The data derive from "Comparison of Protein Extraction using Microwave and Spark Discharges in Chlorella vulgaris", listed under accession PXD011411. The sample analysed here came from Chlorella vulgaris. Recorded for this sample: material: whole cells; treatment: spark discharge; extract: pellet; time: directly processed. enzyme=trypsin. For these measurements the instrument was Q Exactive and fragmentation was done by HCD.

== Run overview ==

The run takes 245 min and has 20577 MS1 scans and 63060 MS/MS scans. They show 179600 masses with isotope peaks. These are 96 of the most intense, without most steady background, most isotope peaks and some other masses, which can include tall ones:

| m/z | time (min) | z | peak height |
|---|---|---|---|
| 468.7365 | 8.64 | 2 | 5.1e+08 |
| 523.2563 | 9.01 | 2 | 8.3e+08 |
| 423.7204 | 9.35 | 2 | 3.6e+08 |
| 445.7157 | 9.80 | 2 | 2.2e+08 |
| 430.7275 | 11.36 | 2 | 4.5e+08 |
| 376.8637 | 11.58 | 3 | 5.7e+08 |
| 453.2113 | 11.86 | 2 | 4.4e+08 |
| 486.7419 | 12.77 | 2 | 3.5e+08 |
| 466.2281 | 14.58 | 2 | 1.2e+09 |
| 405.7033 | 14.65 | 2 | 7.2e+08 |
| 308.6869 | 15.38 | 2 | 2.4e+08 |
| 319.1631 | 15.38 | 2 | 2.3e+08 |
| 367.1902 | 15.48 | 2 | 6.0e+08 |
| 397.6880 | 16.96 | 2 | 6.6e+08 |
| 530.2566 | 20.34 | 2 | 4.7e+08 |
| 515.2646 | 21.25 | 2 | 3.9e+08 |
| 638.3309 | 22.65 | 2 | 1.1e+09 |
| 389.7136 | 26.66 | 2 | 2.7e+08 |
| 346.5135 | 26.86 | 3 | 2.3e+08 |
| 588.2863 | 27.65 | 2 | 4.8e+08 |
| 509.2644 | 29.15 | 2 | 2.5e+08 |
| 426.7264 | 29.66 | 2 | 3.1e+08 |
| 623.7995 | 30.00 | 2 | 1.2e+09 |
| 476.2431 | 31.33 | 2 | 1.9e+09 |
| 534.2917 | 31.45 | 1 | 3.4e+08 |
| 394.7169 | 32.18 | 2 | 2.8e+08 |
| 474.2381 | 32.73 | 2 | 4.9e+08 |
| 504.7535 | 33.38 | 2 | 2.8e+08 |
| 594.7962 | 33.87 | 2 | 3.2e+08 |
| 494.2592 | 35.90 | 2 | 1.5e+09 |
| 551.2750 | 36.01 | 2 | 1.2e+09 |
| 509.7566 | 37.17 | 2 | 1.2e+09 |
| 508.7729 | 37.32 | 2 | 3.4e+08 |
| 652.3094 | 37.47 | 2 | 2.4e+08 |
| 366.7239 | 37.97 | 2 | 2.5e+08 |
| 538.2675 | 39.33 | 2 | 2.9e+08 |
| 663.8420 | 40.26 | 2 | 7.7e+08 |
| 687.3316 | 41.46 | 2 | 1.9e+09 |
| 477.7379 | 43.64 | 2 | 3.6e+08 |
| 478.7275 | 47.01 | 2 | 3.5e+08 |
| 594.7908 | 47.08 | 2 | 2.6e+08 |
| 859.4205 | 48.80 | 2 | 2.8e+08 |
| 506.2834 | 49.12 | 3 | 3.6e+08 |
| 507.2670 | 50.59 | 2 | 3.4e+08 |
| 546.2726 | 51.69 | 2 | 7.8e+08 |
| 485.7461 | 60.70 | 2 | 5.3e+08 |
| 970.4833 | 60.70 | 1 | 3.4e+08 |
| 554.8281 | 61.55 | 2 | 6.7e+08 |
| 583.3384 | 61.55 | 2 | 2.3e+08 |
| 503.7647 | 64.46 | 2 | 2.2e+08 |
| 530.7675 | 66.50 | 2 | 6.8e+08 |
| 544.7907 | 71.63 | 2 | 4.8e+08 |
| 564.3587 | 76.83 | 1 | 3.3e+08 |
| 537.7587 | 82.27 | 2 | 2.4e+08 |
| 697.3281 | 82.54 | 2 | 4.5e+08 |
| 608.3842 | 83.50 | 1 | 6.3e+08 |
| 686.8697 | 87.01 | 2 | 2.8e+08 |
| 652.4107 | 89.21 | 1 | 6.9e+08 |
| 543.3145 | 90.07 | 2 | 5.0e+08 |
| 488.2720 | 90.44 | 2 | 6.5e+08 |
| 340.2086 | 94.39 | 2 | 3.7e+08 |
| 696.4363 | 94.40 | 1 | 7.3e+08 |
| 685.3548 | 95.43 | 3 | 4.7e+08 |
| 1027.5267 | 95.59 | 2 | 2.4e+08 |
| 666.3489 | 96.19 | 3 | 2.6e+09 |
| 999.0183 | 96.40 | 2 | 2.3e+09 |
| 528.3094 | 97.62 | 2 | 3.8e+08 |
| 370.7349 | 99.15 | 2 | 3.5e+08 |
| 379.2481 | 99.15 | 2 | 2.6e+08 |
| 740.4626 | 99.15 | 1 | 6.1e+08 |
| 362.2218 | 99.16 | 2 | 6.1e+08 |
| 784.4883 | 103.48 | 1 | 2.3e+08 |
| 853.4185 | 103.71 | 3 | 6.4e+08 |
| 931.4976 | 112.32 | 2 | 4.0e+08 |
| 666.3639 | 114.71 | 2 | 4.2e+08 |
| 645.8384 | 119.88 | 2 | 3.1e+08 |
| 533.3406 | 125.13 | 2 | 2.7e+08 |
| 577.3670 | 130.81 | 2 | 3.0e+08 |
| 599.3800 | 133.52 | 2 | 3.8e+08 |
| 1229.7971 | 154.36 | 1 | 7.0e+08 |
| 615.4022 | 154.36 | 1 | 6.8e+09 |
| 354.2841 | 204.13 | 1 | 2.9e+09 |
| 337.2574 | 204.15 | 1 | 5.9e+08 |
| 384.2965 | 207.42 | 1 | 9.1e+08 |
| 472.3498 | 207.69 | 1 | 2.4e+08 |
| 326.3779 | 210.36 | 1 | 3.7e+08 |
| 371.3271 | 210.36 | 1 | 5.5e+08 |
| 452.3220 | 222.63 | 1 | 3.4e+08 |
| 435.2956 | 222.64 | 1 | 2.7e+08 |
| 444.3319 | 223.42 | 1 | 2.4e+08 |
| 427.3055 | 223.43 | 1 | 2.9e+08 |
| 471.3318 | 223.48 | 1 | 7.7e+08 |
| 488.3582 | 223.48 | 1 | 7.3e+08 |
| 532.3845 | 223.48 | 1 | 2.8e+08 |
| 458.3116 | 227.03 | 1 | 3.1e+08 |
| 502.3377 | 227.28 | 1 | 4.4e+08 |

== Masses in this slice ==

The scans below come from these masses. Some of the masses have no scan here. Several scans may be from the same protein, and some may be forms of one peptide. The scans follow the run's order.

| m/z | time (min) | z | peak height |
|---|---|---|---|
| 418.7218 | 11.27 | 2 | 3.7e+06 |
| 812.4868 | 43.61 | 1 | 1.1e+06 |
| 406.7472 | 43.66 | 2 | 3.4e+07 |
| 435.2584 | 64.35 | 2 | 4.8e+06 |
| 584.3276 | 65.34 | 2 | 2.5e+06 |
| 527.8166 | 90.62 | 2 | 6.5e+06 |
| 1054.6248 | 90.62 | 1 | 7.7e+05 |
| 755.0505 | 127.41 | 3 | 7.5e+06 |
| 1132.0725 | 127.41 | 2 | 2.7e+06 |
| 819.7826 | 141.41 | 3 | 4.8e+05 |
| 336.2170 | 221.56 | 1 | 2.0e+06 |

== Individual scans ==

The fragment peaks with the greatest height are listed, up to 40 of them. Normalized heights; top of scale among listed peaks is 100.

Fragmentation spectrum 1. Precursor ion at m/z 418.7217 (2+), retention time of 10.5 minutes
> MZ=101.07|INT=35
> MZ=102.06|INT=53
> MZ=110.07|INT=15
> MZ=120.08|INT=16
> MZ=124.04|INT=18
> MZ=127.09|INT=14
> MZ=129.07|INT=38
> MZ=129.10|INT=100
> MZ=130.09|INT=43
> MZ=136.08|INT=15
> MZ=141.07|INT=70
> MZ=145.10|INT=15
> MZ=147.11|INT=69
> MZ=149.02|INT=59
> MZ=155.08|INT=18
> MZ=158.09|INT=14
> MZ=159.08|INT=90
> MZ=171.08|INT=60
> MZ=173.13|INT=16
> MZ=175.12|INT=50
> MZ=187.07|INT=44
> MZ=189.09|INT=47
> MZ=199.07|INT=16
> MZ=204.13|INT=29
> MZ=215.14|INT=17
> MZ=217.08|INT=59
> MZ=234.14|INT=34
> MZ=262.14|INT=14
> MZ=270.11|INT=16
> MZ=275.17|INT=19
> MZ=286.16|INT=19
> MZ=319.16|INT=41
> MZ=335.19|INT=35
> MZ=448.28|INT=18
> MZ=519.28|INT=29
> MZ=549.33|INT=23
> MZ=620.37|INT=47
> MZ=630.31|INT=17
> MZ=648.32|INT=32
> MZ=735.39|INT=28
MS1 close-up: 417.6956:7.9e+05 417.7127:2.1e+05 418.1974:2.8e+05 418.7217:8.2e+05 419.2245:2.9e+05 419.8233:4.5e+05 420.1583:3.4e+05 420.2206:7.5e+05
Interpretation: TDATLTSK, confident, 99%
Source protein: carbonic anhydrase (D9Q98_010108, A0A9D4TNJ7)
Fragment ions: y1-18 at 129.10, y1-17 at 130.09, y1 at 147.11, a2 at 189.09, b2-18 at 199.07, b2 at 217.08, y2 at 234.14, b3-18 at 270.11, y3 at 335.19, y4 at 448.28, y5 at 549.33, y6 at 620.37, y7 at 735.39

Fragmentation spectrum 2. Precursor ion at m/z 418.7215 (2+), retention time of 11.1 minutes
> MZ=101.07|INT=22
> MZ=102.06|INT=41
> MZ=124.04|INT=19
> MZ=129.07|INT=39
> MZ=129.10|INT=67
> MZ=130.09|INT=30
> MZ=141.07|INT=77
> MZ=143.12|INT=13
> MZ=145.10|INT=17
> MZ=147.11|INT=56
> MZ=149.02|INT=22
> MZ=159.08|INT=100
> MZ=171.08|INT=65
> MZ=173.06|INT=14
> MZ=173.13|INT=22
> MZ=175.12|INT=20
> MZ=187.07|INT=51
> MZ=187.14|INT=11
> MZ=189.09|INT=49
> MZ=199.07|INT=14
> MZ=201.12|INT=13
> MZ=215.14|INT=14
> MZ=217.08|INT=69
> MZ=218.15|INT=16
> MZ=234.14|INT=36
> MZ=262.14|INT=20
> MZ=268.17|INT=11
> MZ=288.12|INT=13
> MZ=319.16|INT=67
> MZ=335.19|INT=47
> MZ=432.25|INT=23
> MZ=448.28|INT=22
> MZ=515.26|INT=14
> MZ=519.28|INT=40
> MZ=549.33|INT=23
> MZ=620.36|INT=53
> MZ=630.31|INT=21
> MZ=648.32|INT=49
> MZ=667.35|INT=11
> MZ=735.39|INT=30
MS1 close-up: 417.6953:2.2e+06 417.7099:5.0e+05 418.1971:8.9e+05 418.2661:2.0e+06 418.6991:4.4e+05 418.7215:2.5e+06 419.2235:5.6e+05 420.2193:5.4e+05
Same precursor as scan 1. The peaks in common include that scan's b2, y1, y2, y3, y4, y5, y6 and y7.
Interpretation: TDATLTSK, confident, 99%
Source protein: carbonic anhydrase (D9Q98_010108, A0A9D4TNJ7)
Fragment ions: y1-18 at 129.10, y1-17 at 130.09, y1 at 147.11, a2 at 189.09, b2-18 at 199.07, b2 at 217.08, y2 at 234.14, b3 at 288.12, y3 at 335.19, y4 at 448.28, y5 at 549.33, y6 at 620.36, y7 at 735.39

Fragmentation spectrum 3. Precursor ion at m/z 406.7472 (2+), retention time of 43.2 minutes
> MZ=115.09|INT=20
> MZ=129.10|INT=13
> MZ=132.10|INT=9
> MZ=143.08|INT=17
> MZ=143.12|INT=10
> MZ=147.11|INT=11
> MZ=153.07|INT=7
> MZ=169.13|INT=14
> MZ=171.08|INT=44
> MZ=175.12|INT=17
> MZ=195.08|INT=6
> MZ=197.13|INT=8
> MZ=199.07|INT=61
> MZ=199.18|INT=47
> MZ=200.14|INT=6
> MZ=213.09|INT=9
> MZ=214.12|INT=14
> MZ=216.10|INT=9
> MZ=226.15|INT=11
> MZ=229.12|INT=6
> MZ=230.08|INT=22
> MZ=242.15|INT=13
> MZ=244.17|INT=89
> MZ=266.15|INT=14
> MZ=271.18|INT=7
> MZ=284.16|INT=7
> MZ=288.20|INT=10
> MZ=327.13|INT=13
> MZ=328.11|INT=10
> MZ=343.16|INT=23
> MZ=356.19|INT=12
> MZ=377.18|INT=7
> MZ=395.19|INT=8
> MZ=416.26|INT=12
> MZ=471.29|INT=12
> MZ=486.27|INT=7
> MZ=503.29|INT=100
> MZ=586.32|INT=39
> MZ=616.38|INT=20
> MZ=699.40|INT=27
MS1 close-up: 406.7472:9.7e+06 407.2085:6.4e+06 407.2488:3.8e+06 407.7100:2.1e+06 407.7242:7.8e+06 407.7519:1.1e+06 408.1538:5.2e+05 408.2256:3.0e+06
Interpretation: IIDNLPK, confident, 99%
Source protein: carbonic anhydrase (D9Q98_010108, A0A9D4TNJ7)
Fragment ions: y1-18 at 129.10, y1 at 147.11, a2 at 199.18, y2-18 at 226.15, y2 at 244.17, internal IDN at 343.16, y4 at 471.29, y5 at 586.32, y6 at 699.40

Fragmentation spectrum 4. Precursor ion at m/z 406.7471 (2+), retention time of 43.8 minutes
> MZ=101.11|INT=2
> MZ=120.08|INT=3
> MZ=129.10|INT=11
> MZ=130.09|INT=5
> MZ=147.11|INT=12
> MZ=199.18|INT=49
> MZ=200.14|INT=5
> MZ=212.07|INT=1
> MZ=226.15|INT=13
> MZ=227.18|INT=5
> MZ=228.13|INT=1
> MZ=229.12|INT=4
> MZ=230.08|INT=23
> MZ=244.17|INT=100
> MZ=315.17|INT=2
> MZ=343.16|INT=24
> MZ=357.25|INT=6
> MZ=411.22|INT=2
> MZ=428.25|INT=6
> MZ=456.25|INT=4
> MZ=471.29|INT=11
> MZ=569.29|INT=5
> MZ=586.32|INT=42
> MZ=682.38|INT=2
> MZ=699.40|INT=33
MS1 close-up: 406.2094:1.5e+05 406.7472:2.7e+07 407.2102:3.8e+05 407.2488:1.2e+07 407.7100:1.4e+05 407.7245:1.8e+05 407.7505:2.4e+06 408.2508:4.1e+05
The same precursor as scan 3. Recurring here: scan 3's y1, y2, y4, y5 and y6.
Interpretation: IIDNLPK, confident, 99%
Source protein: carbonic anhydrase (D9Q98_010108, A0A9D4TNJ7)
Fragment ions: imm. K at 101.11, y1-18 at 129.10, y1-17 at 130.09, y1 at 147.11, a2 at 199.18, internal NL-28 at 200.14, y2-18 at 226.15, b2 at 227.18, internal NL at 228.13, internal ID at 229.12, internal DN at 230.08, y2 at 244.17, internal IDN at 343.16, y3 at 357.25, a4 at 428.25, b4 at 456.25, y4 at 471.29, y5-17 at 569.29, y5 at 586.32, y6-17 at 682.38, y6 at 699.40

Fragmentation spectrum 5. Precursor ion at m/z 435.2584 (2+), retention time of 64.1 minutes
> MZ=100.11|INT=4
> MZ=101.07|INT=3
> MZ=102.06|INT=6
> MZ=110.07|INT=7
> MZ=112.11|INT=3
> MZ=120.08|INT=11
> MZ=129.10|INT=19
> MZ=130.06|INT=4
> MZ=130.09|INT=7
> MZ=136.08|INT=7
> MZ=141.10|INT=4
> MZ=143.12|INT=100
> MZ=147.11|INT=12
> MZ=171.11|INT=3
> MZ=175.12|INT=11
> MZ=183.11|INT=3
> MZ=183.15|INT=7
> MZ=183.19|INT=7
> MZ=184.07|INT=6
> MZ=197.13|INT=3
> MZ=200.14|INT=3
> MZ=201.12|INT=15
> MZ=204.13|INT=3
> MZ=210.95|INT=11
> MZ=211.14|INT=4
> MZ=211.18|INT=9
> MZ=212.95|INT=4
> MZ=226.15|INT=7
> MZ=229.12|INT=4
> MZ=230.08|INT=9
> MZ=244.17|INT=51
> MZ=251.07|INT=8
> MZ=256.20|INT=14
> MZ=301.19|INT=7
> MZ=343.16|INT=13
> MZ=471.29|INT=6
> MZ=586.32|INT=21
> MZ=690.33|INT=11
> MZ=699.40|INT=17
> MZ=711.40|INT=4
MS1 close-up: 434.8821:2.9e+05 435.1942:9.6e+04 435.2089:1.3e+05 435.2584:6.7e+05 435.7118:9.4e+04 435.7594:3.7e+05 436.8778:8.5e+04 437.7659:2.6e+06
Relative to scan 3, the neutral mass is about 57.02 Da heavier. Recurring here: that scan's y1, y2, y4, y5 and y6.
Interpretation: [+57.0215]-IIDNLPK, probable, 90%
Source protein: carbonic anhydrase (D9Q98_010108, A0A9D4TNJ7)
Fragment ions: y1-18 at 129.10, y1-17 at 130.09, a1 at 143.12, y1 at 147.11, b1 at 171.11, internal LP-28 at 183.15, internal ID-28 at 201.12, internal LP at 211.14, y2-18 at 226.15, internal ID at 229.12, internal DN at 230.08, y2 at 244.17, a2 at 256.20, internal IDN at 343.16, y4 at 471.29, y5 at 586.32, y6 at 699.40

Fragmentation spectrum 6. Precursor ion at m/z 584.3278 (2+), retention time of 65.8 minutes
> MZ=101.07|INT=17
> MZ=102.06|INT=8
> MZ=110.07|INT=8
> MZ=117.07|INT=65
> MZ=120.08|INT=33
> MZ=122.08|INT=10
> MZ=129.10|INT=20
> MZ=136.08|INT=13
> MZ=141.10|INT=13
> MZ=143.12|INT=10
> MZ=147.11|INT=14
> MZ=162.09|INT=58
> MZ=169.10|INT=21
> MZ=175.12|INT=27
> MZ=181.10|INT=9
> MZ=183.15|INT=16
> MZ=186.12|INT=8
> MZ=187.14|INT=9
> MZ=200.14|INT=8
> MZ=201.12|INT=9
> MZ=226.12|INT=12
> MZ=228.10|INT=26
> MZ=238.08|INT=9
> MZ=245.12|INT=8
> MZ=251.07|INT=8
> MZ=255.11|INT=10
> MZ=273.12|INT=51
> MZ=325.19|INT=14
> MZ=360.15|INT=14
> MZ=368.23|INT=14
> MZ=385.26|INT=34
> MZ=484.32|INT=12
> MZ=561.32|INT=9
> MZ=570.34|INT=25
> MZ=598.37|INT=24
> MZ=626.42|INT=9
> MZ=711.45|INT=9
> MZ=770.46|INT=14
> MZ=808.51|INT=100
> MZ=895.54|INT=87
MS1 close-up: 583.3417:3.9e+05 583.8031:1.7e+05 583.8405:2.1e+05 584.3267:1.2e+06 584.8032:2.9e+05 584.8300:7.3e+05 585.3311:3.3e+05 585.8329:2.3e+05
Interpretation: [+57.0215]-SQSPINVPLR, likely, 70%
Source protein: carbonic anhydrase (D9Q98_010108, A0A9D4TNJ7), if the peptide is right
Fragment ions: imm. Q at 101.07, a1 at 117.07, y1 at 175.12, a2 at 245.12, b2-18 at 255.11, b2 at 273.12, internal PIN at 325.19, b3 at 360.15, y3-17 at 368.23, y3 at 385.26, y4 at 484.32, y5 at 598.37, y6 at 711.45, y7 at 808.51, y8 at 895.54

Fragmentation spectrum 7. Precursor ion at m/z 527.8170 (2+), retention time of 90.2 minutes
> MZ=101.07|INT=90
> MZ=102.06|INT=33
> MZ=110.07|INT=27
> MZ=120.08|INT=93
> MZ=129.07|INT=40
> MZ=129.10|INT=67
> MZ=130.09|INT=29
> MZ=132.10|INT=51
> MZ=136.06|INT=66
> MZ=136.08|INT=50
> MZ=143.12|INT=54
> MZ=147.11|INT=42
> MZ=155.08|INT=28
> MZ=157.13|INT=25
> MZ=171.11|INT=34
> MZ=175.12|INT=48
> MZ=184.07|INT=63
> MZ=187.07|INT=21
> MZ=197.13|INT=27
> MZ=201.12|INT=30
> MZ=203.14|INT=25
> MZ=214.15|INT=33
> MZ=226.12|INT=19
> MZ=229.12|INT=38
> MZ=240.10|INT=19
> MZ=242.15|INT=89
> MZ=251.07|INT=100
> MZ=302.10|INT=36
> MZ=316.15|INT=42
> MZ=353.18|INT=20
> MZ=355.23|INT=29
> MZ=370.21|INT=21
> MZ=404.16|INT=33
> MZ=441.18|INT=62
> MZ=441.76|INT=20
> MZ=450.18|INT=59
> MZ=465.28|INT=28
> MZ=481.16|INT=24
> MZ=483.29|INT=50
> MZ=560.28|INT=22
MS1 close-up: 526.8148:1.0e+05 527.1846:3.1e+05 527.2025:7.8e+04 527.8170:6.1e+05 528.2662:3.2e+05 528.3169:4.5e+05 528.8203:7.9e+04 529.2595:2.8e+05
Interpretation: QIIQLQQAL, confident, 98%
Source protein: carbonic anhydrase (D9Q98_010108, A0A9D4TNJ7)
Fragment ions: a1 at 101.07, y1 at 132.10, y2 at 203.14, a2 at 214.15, b2 at 242.15, b3 at 355.23, internal QLQ at 370.21, b4-18 at 465.28, b4 at 483.29

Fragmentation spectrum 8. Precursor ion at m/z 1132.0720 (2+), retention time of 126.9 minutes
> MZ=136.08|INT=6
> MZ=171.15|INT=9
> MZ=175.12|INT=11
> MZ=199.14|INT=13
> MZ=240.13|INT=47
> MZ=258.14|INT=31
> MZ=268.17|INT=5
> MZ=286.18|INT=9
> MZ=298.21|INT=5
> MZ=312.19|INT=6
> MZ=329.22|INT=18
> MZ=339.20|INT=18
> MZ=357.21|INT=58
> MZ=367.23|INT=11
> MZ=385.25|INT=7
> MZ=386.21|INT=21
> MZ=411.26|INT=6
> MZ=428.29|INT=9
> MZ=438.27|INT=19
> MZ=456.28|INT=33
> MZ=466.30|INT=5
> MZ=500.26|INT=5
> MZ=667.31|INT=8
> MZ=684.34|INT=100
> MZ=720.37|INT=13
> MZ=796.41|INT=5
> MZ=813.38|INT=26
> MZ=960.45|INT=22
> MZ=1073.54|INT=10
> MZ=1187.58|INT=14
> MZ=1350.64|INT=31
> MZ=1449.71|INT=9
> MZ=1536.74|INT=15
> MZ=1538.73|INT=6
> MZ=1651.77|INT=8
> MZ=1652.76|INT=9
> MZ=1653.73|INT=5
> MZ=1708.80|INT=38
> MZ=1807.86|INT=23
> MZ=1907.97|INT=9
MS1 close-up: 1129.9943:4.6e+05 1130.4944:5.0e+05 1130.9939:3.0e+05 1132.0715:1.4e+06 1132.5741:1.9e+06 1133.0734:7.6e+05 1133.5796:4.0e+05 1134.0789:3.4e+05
Interpretation: ASVVVVGDSVYNLFEPSNPNR, confident, 99%
Source protein: carbonic anhydrase (D9Q98_010108, A0A9D4TNJ7)
Fragment ions: imm. Y at 136.08, internal VV-28 at 171.15, y1 at 175.12, internal VV at 199.14, b3-18 at 240.13, b3 at 258.14, internal SVV-18 at 268.17, internal SVV at 286.18, internal VVV at 298.21, a4 at 329.22, b4-18 at 339.20, b4 at 357.21, internal SVVV at 385.25, y3 at 386.21, a5 at 428.29, b5-18 at 438.27, b5 at 456.28, y4 at 500.26, y6-17 at 667.31, y6 at 684.34, y7 at 813.38, y8 at 960.45, y9 at 1073.54, y10 at 1187.58, y11 at 1350.64, y12 at 1449.71, y13 at 1536.74, y14 at 1651.77, y15 at 1708.80, y16 at 1807.86

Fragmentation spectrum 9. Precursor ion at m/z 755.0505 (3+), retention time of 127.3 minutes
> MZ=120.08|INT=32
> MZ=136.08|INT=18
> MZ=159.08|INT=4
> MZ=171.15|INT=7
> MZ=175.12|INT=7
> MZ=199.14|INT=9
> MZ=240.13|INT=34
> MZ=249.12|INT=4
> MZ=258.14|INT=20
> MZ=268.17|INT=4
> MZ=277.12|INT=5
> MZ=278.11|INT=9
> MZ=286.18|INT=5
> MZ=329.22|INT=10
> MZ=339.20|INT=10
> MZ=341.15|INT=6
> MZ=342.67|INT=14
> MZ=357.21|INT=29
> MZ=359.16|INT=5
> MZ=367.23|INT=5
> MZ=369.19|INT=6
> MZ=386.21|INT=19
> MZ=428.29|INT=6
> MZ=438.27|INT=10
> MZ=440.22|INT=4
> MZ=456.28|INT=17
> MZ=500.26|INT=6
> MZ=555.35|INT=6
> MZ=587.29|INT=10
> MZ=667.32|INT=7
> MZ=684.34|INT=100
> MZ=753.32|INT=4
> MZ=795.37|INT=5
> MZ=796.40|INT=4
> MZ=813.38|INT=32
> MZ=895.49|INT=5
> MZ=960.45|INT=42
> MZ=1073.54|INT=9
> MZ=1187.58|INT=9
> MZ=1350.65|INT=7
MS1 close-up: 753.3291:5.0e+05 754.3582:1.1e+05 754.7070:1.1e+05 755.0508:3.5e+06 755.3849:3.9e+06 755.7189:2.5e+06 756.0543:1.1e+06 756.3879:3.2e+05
Same neutral mass as scan 8, at another charge and at about the same time. The peaks in common include scan 8's y3, y4, y6, y7, y8, y9, y10 and y11.
Interpretation: ASVVVVGDSVYNLFEPSNPNR, confident, 99%
Source protein: carbonic anhydrase (D9Q98_010108, A0A9D4TNJ7)
Fragment ions: imm. F at 120.08, imm. Y at 136.08, b2 at 159.08, internal VV-28 at 171.15, y1 at 175.12, internal VV at 199.14, b3-18 at 240.13, internal FE-28 at 249.12, b3 at 258.14, internal SVV-18 at 268.17, internal FE at 277.12, internal YN at 278.11, internal SVV at 286.18, a4 at 329.22, b4-18 at 339.20, y6(2+) at 342.67, b4 at 357.21, internal VGDS at 359.16, y3-17 at 369.19, y3 at 386.21, a5 at 428.29, b5-18 at 438.27, b5 at 456.28, y4 at 500.26, b6 at 555.35, y5 at 587.29, y6-17 at 667.32, y6 at 684.34, y7-18 at 795.37, y7 at 813.38, b10-18 at 895.49, y8 at 960.45, y9 at 1073.54, y10 at 1187.58, y11 at 1350.65

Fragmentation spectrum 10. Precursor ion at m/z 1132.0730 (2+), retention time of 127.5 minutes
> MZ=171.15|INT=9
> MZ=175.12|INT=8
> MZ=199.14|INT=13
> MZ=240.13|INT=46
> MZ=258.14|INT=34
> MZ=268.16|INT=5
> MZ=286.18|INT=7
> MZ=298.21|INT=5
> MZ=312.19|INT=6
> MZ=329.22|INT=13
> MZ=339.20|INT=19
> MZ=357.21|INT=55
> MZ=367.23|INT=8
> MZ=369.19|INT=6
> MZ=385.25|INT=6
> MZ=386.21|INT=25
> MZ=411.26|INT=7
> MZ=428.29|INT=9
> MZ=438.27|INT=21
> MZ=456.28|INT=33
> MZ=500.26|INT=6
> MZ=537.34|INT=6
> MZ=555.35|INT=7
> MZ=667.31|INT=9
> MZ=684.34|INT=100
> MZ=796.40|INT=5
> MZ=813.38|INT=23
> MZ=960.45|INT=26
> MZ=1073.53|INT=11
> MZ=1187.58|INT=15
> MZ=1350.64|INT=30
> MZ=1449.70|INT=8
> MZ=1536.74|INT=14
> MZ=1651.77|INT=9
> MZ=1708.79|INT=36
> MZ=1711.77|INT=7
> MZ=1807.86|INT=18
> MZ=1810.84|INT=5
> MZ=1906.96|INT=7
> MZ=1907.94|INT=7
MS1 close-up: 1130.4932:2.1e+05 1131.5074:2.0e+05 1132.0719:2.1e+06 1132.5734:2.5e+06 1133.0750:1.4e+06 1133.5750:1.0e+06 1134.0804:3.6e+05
Same neutral mass as scan 9, in a different charge state and at about the same time. The peaks in common include that scan's y3, y4, y6, y7, y8, y9, y10 and y11.
Interpretation: ASVVVVGDSVYNLFEPSNPNR, confident, 99%
Source protein: carbonic anhydrase (D9Q98_010108, A0A9D4TNJ7)
Fragment ions: internal VV-28 at 171.15, y1 at 175.12, internal VV at 199.14, b3-18 at 240.13, b3 at 258.14, internal SVV-18 at 268.16, internal SVV at 286.18, internal VVV at 298.21, a4 at 329.22, b4-18 at 339.20, b4 at 357.21, y3-17 at 369.19, internal SVVV at 385.25, y3 at 386.21, a5 at 428.29, b5-18 at 438.27, b5 at 456.28, y4 at 500.26, b6-18 at 537.34, b6 at 555.35, y6-17 at 667.31, y6 at 684.34, y7 at 813.38, y8 at 960.45, y9 at 1073.53, y10 at 1187.58, y11 at 1350.64, y13 at 1536.74, y14 at 1651.77, y15 at 1708.79, y16 at 1807.86

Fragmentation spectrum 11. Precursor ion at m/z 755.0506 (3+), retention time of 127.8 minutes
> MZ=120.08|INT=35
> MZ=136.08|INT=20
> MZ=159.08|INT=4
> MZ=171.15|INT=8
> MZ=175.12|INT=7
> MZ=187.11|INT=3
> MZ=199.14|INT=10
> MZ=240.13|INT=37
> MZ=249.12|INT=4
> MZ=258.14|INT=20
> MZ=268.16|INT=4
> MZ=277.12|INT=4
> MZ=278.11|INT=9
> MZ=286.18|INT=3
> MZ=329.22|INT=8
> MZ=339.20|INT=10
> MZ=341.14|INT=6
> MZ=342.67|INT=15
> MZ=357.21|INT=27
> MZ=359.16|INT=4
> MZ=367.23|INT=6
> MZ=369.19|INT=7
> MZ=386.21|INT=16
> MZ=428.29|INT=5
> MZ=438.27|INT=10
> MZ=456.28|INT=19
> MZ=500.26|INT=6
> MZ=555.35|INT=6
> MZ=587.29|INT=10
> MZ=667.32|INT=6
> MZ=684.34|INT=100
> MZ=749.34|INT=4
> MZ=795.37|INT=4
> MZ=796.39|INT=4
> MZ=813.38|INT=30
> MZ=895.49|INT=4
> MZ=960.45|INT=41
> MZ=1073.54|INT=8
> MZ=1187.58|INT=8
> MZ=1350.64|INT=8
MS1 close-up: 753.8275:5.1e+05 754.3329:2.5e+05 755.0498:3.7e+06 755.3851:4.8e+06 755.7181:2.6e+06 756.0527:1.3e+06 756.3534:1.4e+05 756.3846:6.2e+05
Same precursor as scan 9. The peaks in common include scan 9's y5, y6, y6(2+), y7, y8, y9, y10 and y11.
Interpretation: ASVVVVGDSVYNLFEPSNPNR, confident, 99%
Source protein: carbonic anhydrase (D9Q98_010108, A0A9D4TNJ7)
Fragment ions: imm. F at 120.08, imm. Y at 136.08, b2 at 159.08, internal VV-28 at 171.15, y1 at 175.12, internal SV at 187.11, internal VV at 199.14, b3-18 at 240.13, internal FE-28 at 249.12, b3 at 258.14, internal SVV-18 at 268.16, internal FE at 277.12, internal YN at 278.11, internal SVV at 286.18, a4 at 329.22, b4-18 at 339.20, y6(2+) at 342.67, b4 at 357.21, internal VGDS at 359.16, y3-17 at 369.19, y3 at 386.21, a5 at 428.29, b5-18 at 438.27, b5 at 456.28, y4 at 500.26, b6 at 555.35, y5 at 587.29, y6-17 at 667.32, y6 at 684.34, y7-18 at 795.37, y7 at 813.38, b10-18 at 895.49, y8 at 960.45, y9 at 1073.54, y10 at 1187.58, y11 at 1350.64

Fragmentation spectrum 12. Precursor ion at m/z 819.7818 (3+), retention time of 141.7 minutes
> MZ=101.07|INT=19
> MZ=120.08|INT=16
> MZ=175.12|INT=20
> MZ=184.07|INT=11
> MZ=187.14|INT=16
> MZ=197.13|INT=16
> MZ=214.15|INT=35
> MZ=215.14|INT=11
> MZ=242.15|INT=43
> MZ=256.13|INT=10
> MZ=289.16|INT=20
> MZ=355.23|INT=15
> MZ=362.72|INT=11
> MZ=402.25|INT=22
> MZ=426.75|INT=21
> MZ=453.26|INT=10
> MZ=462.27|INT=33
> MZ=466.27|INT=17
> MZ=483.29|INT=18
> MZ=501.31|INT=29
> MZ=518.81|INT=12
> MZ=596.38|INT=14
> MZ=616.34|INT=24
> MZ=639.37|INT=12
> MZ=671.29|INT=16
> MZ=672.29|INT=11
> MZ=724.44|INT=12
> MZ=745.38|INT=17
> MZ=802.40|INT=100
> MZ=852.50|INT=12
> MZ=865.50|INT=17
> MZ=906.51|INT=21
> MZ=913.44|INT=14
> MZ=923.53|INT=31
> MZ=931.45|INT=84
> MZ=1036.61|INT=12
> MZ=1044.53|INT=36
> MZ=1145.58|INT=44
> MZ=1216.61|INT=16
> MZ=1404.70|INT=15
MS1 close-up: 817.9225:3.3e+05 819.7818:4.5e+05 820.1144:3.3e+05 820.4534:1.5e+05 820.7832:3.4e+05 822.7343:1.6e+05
Interpretation: QIIQLQQALSTSTLEGEDVLNR isolated at M+1, probable, 90%
Source protein: carbonic anhydrase (D9Q98_010108, A0A9D4TNJ7)
Fragment ions: a1 at 101.07, y1 at 175.12, internal TL-28 at 187.14, internal TL-18 at 197.13, a2 at 214.15, internal TL at 215.14, b2 at 242.15, y2 at 289.16, b3 at 355.23, y3 at 402.25, b4-17 at 466.27, b4 at 483.29, y4 at 501.31, b5 at 596.38, y5 at 616.34, b6 at 724.44, y6 at 745.38, y7 at 802.40, b7 at 852.50, b8-17 at 906.51, y8-18 at 913.44, b8 at 923.53, y8 at 931.45, b9 at 1036.61, y9 at 1044.53, y10 at 1145.58

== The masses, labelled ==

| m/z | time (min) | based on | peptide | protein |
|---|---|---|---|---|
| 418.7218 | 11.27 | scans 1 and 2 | TDATLTSK | carbonic anhydrase (A0A9D4TNJ7) |
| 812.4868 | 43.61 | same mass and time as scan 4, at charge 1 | IIDNLPK | carbonic anhydrase (A0A9D4TNJ7) |
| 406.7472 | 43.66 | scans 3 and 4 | IIDNLPK | carbonic anhydrase (A0A9D4TNJ7) |
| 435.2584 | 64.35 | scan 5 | [+57.0215]-IIDNLPK | carbonic anhydrase (A0A9D4TNJ7) |
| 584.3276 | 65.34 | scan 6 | [+57.0215]-SQSPINVPLR (uncertain) | carbonic anhydrase (A0A9D4TNJ7), if the peptide is right |
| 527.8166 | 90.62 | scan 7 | QIIQLQQAL | carbonic anhydrase (A0A9D4TNJ7) |
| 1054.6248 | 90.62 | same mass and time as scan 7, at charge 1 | QIIQLQQAL | carbonic anhydrase (A0A9D4TNJ7) |
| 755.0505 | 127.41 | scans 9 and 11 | ASVVVVGDSVYNLFEPSNPNR | carbonic anhydrase (A0A9D4TNJ7) |
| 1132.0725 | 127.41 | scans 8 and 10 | ASVVVVGDSVYNLFEPSNPNR | carbonic anhydrase (A0A9D4TNJ7) |
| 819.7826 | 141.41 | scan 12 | QIIQLQQALSTSTLEGEDVLNR isolated at M+1 | carbonic anhydrase (A0A9D4TNJ7) |
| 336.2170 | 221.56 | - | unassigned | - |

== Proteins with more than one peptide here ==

- Scans 1, 2, 3, 4, 5, 7, 8, 9, 10, 11 and 12: 5 peptides of carbonic anhydrase (D9Q98_010108, A0A9D4TNJ7). These scans cover residues 91-98, 132-152, 236-242 and 303-324 of its 342 residues. Scan 6 may belong here too.